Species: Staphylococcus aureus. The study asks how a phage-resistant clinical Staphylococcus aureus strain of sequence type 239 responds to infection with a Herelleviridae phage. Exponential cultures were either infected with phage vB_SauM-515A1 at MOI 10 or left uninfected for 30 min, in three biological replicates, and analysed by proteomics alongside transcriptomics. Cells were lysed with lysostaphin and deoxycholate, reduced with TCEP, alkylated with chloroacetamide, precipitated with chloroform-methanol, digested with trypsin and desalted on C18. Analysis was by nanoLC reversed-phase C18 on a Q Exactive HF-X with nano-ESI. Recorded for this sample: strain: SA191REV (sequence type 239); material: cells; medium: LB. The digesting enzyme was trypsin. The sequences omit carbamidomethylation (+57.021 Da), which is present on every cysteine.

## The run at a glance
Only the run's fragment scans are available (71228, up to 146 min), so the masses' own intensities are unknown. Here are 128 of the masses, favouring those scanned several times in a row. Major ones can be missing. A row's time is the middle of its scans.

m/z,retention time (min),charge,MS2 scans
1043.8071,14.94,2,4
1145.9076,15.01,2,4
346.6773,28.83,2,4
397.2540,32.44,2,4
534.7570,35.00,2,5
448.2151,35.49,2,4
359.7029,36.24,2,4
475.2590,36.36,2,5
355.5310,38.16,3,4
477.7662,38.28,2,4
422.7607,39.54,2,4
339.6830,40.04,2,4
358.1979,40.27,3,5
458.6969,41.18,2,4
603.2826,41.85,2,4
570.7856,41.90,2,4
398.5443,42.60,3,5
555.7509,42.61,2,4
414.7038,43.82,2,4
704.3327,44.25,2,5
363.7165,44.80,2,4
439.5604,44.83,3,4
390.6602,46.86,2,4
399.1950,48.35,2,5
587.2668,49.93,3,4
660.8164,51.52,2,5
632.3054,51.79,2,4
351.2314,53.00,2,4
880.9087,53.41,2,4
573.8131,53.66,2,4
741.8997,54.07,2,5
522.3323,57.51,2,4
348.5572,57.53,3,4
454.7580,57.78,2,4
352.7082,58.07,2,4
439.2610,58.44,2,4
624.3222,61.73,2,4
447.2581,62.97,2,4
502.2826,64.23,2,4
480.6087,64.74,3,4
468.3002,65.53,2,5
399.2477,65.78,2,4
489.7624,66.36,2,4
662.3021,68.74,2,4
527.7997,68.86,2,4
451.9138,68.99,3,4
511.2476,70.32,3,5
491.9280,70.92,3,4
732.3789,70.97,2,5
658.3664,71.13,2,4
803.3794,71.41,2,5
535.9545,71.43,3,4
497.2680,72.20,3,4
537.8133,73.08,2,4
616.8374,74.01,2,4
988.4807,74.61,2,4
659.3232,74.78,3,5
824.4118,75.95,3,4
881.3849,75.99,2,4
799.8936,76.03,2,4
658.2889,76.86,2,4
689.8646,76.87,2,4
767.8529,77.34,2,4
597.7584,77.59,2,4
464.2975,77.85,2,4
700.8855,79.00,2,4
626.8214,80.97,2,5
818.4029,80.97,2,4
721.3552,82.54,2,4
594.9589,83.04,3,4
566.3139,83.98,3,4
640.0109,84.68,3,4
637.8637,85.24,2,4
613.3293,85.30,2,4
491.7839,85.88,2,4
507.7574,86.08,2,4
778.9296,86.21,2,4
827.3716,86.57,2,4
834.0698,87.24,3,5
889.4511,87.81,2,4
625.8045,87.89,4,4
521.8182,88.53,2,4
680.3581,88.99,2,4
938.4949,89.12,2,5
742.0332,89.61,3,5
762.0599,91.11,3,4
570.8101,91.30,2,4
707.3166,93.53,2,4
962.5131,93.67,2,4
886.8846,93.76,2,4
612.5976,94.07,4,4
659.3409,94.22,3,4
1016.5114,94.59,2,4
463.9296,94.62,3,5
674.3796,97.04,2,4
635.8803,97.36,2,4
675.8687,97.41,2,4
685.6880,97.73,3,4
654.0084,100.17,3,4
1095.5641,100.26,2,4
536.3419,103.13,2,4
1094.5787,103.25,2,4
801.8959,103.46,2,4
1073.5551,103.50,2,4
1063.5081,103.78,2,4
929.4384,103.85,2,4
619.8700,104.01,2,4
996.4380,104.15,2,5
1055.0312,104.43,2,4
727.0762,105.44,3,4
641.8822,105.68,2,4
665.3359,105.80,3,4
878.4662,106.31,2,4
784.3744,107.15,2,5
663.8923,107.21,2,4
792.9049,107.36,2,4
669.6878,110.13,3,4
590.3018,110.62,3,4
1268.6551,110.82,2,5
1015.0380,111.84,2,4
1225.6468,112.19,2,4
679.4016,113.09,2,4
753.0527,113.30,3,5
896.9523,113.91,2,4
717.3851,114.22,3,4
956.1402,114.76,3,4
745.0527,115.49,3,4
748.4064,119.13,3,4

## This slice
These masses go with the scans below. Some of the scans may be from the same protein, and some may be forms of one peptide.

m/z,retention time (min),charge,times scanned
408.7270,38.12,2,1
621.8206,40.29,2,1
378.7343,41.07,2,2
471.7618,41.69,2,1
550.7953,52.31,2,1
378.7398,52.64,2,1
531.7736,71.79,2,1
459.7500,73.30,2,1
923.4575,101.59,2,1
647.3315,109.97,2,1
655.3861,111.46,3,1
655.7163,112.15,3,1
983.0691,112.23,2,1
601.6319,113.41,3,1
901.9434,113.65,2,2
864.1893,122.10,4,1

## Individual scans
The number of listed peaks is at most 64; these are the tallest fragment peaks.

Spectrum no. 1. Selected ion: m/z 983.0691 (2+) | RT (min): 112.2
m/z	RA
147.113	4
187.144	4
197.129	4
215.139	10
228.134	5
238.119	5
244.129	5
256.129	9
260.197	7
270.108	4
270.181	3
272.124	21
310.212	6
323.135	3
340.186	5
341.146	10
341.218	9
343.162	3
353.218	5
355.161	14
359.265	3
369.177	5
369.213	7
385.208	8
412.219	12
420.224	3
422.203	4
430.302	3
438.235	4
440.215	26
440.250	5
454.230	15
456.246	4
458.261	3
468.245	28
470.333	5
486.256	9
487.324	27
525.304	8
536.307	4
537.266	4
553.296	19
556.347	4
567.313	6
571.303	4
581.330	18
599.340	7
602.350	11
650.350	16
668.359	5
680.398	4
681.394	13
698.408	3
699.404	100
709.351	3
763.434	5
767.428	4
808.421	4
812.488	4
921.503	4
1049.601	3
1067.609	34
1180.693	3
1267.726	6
What each peak is:
mz,ion
147.11,y(1)
187.14,int LT-28
197.13,int LT-18
215.14,int LT
228.13,int GAV
238.12,int PSA-18
244.13,a(3)
256.13,int PSA
260.20,y(2)
270.11,int PN(+0.98)G
270.18,int GVL
272.12,b(3)
341.15,int PN(+0.98)GA
341.22,int GAVI
343.16,int N(+0.98)GAV
359.27,y(3)
369.21,int LPSA
385.21,b(4)
430.30,y(4)
440.22,int PN(+0.98)GAV
458.26,a(5)
468.25,b(5)-18
486.26,b(5)
487.32,y(5)
525.30,y(11)-18^2
553.30,int PN(+0.98)GAVI
581.33,b(6)-18
599.34,b(6)
602.35,y(6)
680.40,b(7)-18
698.41,b(7)
699.40,y(7)
767.43,b(8)-18
812.49,y(8)
1049.60,y(11)-18
1067.61,y(11)
1180.69,y(12)
1267.73,y(13)
Candidate: DGVLTLVSLPSAIPN(+0.98)GAVIK
Assignment confidence: 99%
Close rivals: none close

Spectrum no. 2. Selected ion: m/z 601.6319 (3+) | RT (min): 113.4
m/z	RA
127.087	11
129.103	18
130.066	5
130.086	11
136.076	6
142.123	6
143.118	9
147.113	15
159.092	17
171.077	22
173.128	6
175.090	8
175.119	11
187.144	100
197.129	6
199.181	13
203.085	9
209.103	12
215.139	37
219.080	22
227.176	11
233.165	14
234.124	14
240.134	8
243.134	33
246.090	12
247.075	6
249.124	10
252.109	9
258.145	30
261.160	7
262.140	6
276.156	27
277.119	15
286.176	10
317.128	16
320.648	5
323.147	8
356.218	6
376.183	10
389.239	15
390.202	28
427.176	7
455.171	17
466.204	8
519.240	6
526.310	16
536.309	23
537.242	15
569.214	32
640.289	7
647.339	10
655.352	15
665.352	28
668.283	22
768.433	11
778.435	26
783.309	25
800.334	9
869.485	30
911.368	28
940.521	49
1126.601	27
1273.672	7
What each peak is:
mz,ion
129.10,y(1)-18
130.09,y(1)-17
147.11,y(1)
219.08,a(2)
247.08,b(2)
258.15,y(2)-18
276.16,y(2)
323.15,int AHN
356.22,int LIE
389.24,y(3)
390.20,int IEF
427.18,a(4)
455.17,b(4)
466.20,int HNVD
536.31,y(4)
569.21,b(5)
640.29,a(6)
647.34,y(5)-18
665.35,y(5)
668.28,b(6)
778.44,y(6)
783.31,b(7)
911.37,b(8)
Candidate: DMAHNVDQLIEFIEK at M+1
Assignment confidence: 99%
Close rivals: none close

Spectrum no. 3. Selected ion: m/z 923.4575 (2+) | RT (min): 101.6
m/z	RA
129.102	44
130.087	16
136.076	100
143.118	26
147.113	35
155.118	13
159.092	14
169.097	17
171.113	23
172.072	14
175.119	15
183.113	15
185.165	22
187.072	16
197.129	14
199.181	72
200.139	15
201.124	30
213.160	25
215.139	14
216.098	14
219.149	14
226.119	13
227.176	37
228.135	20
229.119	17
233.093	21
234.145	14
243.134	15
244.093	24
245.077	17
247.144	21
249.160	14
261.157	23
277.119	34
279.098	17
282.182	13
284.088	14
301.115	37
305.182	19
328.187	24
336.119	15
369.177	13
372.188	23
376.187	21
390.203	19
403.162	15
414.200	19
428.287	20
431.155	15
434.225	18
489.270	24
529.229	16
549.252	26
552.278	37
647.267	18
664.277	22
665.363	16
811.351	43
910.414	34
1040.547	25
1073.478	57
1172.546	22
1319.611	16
What each peak is:
mz,ion
129.10,y(1)-18
130.09,y(1)-17
136.08,immonium Y
147.11,y(1)
261.16,y(2)
279.10,b(2)
301.12,int GEN
336.12,b(3)
372.19,y(3)-17
376.19,int VFE
390.20,int FEI
414.20,int GENL
489.27,int IVFE
552.28,y(4)
665.36,y(5)
1040.55,y(8)
Candidate: YDGENLIVFEIYQNK at M+1
Assignment confidence: 90%
Close rivals: none close
Likely co-fragmented peptide: IIGNEFVYVFDDEASK/2 at m/z 923.45, with b(2) 227.18, y(2) 234.15, y(3) 305.18, y(4) 434.23, y(5) 549.25, y(6) 664.28, y(7) 811.35, y(8) 910.41, y(9) 1073.48, y(10) 1172.55, y(11) 1319.61

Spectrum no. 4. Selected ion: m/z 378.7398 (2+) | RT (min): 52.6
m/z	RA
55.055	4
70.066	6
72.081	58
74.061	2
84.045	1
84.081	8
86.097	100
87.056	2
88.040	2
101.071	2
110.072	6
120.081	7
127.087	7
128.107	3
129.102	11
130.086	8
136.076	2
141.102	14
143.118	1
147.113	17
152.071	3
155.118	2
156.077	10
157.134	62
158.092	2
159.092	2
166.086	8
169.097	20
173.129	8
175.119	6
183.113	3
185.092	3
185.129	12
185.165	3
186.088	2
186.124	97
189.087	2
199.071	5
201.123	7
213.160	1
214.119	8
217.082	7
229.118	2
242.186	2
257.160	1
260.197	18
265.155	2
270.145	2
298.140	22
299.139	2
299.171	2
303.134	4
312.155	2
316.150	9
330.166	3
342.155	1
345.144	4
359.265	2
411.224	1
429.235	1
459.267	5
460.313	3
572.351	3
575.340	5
What each peak is:
mz,ion
72.08,immonium V
84.05,immonium Q-17
86.10,immonium L/I
101.07,immonium Q
157.13,a(2)
158.09,y(1)-17
175.12,y(1)
185.13,b(2)
257.16,y(2)-17
299.17,int LGQ
459.27,y(4)
572.35,y(5)
Candidate: LALGQVR
Assignment confidence: 75%
Close rivals: none close

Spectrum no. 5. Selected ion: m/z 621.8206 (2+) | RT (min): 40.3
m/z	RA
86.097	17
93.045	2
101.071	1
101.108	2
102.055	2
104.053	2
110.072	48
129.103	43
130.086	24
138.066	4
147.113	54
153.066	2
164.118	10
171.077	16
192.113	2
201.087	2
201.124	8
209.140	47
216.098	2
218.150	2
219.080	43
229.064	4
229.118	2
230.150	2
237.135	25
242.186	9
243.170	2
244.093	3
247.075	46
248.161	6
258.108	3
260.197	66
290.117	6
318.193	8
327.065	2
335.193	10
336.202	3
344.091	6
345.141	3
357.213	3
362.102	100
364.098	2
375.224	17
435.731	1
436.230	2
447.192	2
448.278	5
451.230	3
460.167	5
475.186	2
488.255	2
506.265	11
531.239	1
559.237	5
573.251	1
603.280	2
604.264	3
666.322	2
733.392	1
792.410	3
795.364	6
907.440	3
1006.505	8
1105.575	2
What each peak is:
mz,ion
86.10,immonium L/I
101.11,immonium K
102.06,immonium E
110.07,immonium H
129.10,y(1)-18
130.09,y(1)-17
147.11,y(1)
209.14,a(2)
230.15,y(2)-18
237.14,b(2)
248.16,y(2)
318.19,b(3)-18
335.19,y(3)
336.20,b(3)
345.14,int TNE
448.28,y(4)
451.23,b(4)
460.17,int DTNE
666.32,b(6)
792.41,y(7)
795.36,b(7)
907.44,y(8)
1006.51,y(9)
1105.58,y(10)
Candidate: HVVDTNEISTK
Assignment confidence: 99%
Close rivals: none close

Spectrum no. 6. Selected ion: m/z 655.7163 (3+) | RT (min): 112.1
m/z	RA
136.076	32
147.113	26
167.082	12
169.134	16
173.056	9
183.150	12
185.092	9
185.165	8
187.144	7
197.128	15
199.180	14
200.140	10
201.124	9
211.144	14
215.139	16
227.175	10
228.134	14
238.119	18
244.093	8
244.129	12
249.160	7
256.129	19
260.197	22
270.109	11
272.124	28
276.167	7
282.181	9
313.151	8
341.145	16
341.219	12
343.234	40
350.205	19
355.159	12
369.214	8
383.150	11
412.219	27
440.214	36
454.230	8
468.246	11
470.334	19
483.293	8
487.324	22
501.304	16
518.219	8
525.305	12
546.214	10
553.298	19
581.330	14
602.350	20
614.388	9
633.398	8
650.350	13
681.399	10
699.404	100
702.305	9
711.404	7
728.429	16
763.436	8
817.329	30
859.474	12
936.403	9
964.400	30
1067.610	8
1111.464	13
The same neutral mass as scan 1, in a different charge state and at about the same time. Recurring here: that scan's b(3), y(1), y(2), y(5), y(6), y(7) and y(11).
What each peak is:
mz,ion
147.11,y(1)
173.06,b(2)
228.13,int GAV
238.12,int PSA-18
244.09,int N(+0.98)GA
244.13,a(3)
256.13,int PSA
260.20,y(2)
270.11,int PN(+0.98)G
272.12,b(3)
282.18,int AIP
341.15,int PN(+0.98)GA
341.22,int GAVI
350.21,y(7)^2
369.21,int LPSA
440.21,int PN(+0.98)GAV
468.25,b(5)-18
487.32,y(5)
525.31,y(11)-18^2
553.30,int PN(+0.98)GAVI
581.33,b(6)-18
602.35,y(6)
699.40,y(7)
1067.61,y(11)
Candidate: DGVLTLVSLPSAIPN(+0.98)GAVIK
Assignment confidence: 90%
Close rivals: none close

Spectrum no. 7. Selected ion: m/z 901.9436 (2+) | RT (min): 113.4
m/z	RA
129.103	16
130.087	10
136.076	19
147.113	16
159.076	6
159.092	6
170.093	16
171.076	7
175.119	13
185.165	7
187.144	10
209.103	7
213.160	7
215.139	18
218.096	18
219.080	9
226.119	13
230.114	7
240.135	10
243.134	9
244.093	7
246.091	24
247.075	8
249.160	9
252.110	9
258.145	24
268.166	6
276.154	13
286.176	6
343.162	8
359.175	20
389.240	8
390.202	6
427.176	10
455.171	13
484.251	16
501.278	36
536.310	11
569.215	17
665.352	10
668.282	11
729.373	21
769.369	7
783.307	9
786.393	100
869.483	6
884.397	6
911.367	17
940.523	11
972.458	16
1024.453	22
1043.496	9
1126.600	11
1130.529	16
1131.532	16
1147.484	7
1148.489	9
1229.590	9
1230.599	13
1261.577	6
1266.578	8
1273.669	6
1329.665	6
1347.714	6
What each peak is:
mz,ion
129.10,y(1)-18
130.09,y(1)-17
147.11,y(1)
219.08,a(2)
247.08,b(2)
258.15,y(2)-18
276.15,y(2)
343.16,int VDQ
389.24,y(3)
390.20,int IEF
427.18,a(4)
455.17,b(4)
536.31,y(4)
569.22,b(5)
665.35,y(5)
668.28,b(6)
783.31,b(7)
911.37,b(8)
1024.45,b(9)
1266.58,b(11)
1347.71,y(11)
Candidate: DMAHNVDQLIEFIEK at M+1
Assignment confidence: 99%
Close rivals: none close

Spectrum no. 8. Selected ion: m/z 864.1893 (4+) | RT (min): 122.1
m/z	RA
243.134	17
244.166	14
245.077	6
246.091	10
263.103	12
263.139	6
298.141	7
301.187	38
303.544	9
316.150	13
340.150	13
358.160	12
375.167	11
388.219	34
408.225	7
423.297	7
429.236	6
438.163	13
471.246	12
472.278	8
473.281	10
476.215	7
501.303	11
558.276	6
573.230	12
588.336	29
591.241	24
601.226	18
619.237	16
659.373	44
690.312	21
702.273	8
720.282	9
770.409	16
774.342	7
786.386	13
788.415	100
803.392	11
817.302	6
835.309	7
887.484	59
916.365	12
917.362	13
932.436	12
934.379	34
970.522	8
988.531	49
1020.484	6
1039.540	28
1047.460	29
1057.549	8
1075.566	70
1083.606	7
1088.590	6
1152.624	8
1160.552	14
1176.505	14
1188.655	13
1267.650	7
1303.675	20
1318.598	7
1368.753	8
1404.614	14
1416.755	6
What each peak is: -
Candidate: none found

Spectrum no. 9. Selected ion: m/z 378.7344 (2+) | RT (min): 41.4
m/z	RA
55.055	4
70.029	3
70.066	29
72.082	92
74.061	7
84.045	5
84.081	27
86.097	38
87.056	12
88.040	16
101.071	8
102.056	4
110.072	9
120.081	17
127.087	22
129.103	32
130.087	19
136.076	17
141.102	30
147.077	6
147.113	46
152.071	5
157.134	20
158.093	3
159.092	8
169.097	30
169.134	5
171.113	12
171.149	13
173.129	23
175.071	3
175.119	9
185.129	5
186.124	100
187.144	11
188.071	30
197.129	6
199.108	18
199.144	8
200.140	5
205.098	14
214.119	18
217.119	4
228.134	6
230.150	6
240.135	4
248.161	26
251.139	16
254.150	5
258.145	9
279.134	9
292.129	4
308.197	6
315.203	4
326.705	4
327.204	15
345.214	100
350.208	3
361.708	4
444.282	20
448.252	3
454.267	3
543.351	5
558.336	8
What each peak is:
mz,ion
70.07,immonium P
72.08,immonium V
74.06,immonium T
84.08,immonium K-17
87.06,a(1)
129.10,y(1)-18
130.09,y(1)-17
147.11,y(1)
169.13,int VP-28
171.11,int PT-28
171.15,int VV-28
186.12,a(2)
197.13,int VP
199.11,int PT
199.14,int VV
214.12,b(2)
230.15,y(2)-18
248.16,y(2)
327.20,y(3)-18
345.21,y(3)
444.28,y(4)
543.35,y(5)
Candidate: NVVVPTK
Assignment confidence: 98%
Close rivals: none close

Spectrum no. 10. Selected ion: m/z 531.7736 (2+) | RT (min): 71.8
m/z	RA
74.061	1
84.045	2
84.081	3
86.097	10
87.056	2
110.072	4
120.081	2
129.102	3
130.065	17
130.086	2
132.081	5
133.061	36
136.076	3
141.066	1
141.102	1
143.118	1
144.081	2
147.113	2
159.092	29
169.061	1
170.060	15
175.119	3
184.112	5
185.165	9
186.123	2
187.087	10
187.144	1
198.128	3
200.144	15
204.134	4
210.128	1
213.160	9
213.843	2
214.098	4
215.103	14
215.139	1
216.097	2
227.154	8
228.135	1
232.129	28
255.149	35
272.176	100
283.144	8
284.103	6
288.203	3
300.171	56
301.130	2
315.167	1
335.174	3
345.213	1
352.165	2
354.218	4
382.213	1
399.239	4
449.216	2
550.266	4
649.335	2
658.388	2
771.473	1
What each peak is:
mz,ion
74.06,immonium T
84.08,immonium K-17
86.10,immonium L/I
87.06,immonium N
129.10,y(1)-18
130.09,y(1)-17
147.11,y(1)
159.09,immonium W
186.12,y(2)-18
204.13,y(2)
284.10,b(2)-17
301.13,b(2)
335.17,y(3)
449.22,y(4)
550.27,y(5)
649.34,y(6)
Candidate: WNLVTNMGK
Assignment confidence: 90%
Close rivals: none close

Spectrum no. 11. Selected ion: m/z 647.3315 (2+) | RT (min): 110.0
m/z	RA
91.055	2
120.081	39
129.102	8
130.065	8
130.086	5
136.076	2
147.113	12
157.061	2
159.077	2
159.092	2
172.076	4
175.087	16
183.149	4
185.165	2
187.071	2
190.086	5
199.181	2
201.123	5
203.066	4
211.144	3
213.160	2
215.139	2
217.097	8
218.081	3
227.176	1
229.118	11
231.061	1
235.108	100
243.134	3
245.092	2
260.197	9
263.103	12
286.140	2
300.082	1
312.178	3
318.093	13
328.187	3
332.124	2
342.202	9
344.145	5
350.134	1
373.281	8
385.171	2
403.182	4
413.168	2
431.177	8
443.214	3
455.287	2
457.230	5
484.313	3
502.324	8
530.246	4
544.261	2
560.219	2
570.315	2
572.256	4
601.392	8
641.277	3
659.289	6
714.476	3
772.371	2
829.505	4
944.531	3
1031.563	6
What each peak is:
mz,ion
120.08,immonium F
129.10,y(1)-18
130.09,y(1)-17
147.11,y(1)
185.17,int IV-28
199.18,int LL-28
201.12,int DI-28
203.07,int SD
213.16,int IV
215.14,int EL-28
227.18,int LL
229.12,int DI
231.06,int DD
235.11,a(2)
243.13,int EL
245.09,b(2)-18
260.20,y(2)
263.10,b(2)
300.08,int SDD-18
318.09,int SDD
328.19,int DIV
332.12,b(3)-18
342.20,int IVE
344.15,int DDI
350.13,b(3)
373.28,y(3)
431.18,int SDDI
443.21,int DDIV
455.29,int IVEL
457.23,int DIVE
484.31,y(4)-18
502.32,y(4)
601.39,y(5)
714.48,y(6)
829.51,y(7)
944.53,y(8)
1031.56,y(9)
Candidate: DFSDDIVELLK
Assignment confidence: 99%
Close rivals: none close

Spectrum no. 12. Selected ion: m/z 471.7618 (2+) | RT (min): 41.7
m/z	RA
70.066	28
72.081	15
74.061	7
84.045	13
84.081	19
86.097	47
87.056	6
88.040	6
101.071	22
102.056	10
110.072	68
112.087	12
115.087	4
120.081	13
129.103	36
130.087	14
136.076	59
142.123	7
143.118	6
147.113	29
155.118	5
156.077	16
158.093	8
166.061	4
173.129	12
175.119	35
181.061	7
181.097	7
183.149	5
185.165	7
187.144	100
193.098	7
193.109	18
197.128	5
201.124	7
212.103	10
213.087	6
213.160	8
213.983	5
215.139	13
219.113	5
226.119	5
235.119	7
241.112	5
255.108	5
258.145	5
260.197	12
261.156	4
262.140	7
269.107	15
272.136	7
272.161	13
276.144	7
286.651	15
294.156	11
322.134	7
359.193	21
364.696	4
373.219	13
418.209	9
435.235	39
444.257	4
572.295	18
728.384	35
What each peak is:
mz,ion
70.07,immonium P
72.08,immonium V
74.06,a(1)
86.10,immonium L/I
110.07,immonium H
112.09,immonium R-17
136.08,immonium Y
158.09,y(1)-17
175.12,y(1)
187.14,a(2)
197.13,b(2)-18
215.14,b(2)
235.12,int HP
272.16,b(3)
286.65,y(4)^2
294.16,int GVH
364.70,y(6)^2
418.21,y(3)-17
435.24,y(3)
572.30,y(4)
728.38,y(6)
Candidate: TLGVHPYR
Assignment confidence: 50%
Close rivals: TIGVHPYR, probability 50%
These differ only by I and L, which have the same mass.

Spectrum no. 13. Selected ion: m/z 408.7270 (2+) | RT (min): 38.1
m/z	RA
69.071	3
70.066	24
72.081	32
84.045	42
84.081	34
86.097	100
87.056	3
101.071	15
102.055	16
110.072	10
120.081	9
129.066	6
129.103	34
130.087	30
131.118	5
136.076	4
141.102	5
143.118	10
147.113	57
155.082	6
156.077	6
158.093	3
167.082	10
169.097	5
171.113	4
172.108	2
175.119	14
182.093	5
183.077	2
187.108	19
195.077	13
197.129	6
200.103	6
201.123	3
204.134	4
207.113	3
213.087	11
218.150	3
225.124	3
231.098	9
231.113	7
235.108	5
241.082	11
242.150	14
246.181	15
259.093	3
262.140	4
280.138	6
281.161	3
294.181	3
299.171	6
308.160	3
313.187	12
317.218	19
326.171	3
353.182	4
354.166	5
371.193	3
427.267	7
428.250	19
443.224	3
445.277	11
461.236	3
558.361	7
What each peak is:
mz,ion
72.08,immonium V
84.05,immonium E-18
84.08,immonium K-17
86.10,immonium L/I
101.07,immonium Q
102.06,a(1)
129.10,y(1)-18
130.09,y(1)-17
143.12,int AV-28
147.11,y(1)
171.11,int AV
172.11,int QA-28
200.10,int QA
231.10,a(2)
241.08,b(2)-18
242.15,int IQ
246.18,y(2)
259.09,b(2)
299.17,int QAV
313.19,int IQA
317.22,y(3)
353.18,int EIQ-18
354.17,b(3)-18
371.19,int EIQ
427.27,y(4)-18
428.25,y(4)-17
445.28,y(4)
558.36,y(5)
Candidate: EEIQAVK
Assignment confidence: 98%
Close rivals: none close

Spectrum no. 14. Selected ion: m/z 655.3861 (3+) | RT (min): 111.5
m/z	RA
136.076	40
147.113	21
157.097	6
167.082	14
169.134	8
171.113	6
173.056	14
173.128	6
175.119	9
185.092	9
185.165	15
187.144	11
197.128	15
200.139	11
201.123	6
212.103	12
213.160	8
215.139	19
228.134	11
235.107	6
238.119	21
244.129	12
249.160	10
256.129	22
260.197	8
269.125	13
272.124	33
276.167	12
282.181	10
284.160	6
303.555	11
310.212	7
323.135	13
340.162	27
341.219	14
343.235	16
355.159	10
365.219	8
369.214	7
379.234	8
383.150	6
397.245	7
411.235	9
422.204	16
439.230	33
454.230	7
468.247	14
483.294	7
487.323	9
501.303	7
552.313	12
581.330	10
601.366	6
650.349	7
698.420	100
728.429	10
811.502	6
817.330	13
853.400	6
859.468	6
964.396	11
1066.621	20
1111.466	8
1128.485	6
Relative to scan 1, this peptide measures about 0.99 Da lighter. Shared peaks include scan 1's b(3), y(1), y(2) and y(5). Moved by the same mass: scan 1's y(6) to 601.37, y(8) to 811.50, y(11) to 1066.62.
What each peak is:
mz,ion
147.11,y(1)
173.06,b(2)
228.13,int GAV
238.12,int PSA-18
244.13,a(3)
256.13,int PSA
260.20,y(2)
269.13,int PNG
272.12,b(3)
282.18,int AIP
340.16,int PNGA
341.22,int GAVI
369.21,int LPSA
397.25,int VSLP
439.23,int PNGAV
468.25,b(5)-18
487.32,y(5)
552.31,int PNGAVI
581.33,b(6)-18
601.37,y(6)
811.50,y(8)
1066.62,y(11)
Candidate: DGVLTLVSLPSAIPNGAVIK
Assignment confidence: 90%
Close rivals: none close

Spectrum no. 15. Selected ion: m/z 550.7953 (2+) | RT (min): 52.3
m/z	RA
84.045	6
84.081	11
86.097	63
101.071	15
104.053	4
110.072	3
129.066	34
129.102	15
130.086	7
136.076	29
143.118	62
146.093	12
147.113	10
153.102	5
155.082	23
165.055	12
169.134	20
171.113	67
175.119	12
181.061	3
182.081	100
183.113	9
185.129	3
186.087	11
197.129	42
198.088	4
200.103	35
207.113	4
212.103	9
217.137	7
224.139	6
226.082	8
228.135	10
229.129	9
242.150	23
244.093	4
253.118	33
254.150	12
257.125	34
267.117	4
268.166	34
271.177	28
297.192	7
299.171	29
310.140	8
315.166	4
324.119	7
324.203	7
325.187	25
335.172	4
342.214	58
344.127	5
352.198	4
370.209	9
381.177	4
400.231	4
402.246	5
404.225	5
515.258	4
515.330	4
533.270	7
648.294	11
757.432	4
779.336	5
What each peak is:
mz,ion
84.05,immonium Q-17
86.10,immonium L/I
101.07,a(1)
175.12,y(1)
226.08,b(2)-18
244.09,b(2)
315.17,a(3)
402.25,y(3)
515.33,y(4)
757.43,y(6)
Candidate: QDVNQIINR at M+1
Assignment confidence: 50%
Close rivals: none close

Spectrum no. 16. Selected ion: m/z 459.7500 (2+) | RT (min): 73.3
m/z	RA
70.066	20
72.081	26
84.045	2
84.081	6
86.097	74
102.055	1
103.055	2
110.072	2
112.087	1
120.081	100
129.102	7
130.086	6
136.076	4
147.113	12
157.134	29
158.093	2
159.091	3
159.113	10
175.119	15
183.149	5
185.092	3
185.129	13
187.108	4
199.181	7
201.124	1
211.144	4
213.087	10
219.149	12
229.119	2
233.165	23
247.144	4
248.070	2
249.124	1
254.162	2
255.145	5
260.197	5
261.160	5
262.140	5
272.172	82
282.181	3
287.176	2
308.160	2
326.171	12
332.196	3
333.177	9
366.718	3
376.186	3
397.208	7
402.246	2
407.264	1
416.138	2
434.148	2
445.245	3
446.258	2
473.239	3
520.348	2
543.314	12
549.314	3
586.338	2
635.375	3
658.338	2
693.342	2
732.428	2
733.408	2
What each peak is:
mz,ion
70.07,immonium P
84.08,immonium K-17
86.10,immonium L/I
120.08,immonium F
129.10,y(1)-18
130.09,y(1)-17
147.11,y(1)
157.13,int LA-28
183.15,int PL-28
185.09,int DP-28
185.13,int LA
201.12,int LD-28
211.14,int PL
213.09,int DP
229.12,int LD
233.17,a(2)
261.16,b(2)
262.14,y(2)
282.18,int PLA
326.17,int LDP
333.18,y(3)
376.19,b(3)
397.21,int DPLA
445.25,a(4)
446.26,y(4)
473.24,b(4)
543.31,y(5)
658.34,y(6)
Candidate: FLDPLADK
Assignment confidence: 99%
Close rivals: none close

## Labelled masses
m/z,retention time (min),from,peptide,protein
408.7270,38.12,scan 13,EEIQAVK,Alpha/beta fold hydrolase (A0A266CQD4)
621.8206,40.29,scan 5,HVVDTNEISTK,Alpha/beta fold hydrolase (A0A266CQD4)
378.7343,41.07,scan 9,NVVVPTK,Alpha/beta fold hydrolase (A0A266CQD4)
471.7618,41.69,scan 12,TLGVHPYR (I or L uncertain),DNA polymerase III subunit delta (A0AA40MJ53)
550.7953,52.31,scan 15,QDVNQIINR at M+1 (only a guess),"DNA polymerase III subunit delta (A0AA40MJ53), if the peptide is right"
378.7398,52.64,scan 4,LALGQVR (uncertain),"DNA polymerase III subunit delta (A0AA40MJ53), if the peptide is right"
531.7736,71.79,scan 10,WNLVTNMGK,pgsA
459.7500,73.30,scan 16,FLDPLADK,pgsA
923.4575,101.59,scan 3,YDGENLIVFEIYQNK at M+1,DNA polymerase III subunit delta (A0AA40MJ53)
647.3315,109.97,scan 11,DFSDDIVELLK,Alpha/beta fold hydrolase (A0A266CQD4)
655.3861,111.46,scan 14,DGVLTLVSLPSAIPNGAVIK,metG
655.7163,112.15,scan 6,DGVLTLVSLPSAIPN(+0.98)GAVIK,metG
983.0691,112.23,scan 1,DGVLTLVSLPSAIPN(+0.98)GAVIK,metG
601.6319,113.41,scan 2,DMAHNVDQLIEFIEK at M+1,DNA polymerase III subunit delta (A0AA40MJ53)
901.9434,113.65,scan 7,DMAHNVDQLIEFIEK at M+1,DNA polymerase III subunit delta (A0AA40MJ53)
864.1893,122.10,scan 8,unlabelled,-

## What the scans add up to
- Scans 2, 3, 7 and 12: 3 peptides of DNA polymerase III subunit delta (QU38_09000, A0AA40MJ53). These scans cover residues 82-111 and 269-276 of its 324 residues. Scans 4 and 15 may belong here too.
- Scans 5, 9, 11 and 13: 4 peptides of Alpha/beta fold hydrolase (ACR79_11345, A0A266CQD4). These scans cover residues 70-80, 167-184 and 198-204 of its 266 residues.
- Scans 10 and 16: 2 peptides of CDP-diacylglycerol--glycerol-3-phosphate 3-phosphatidyltransferase (pgsA, P63755). These scans cover residues 67-83 of its 192 residues.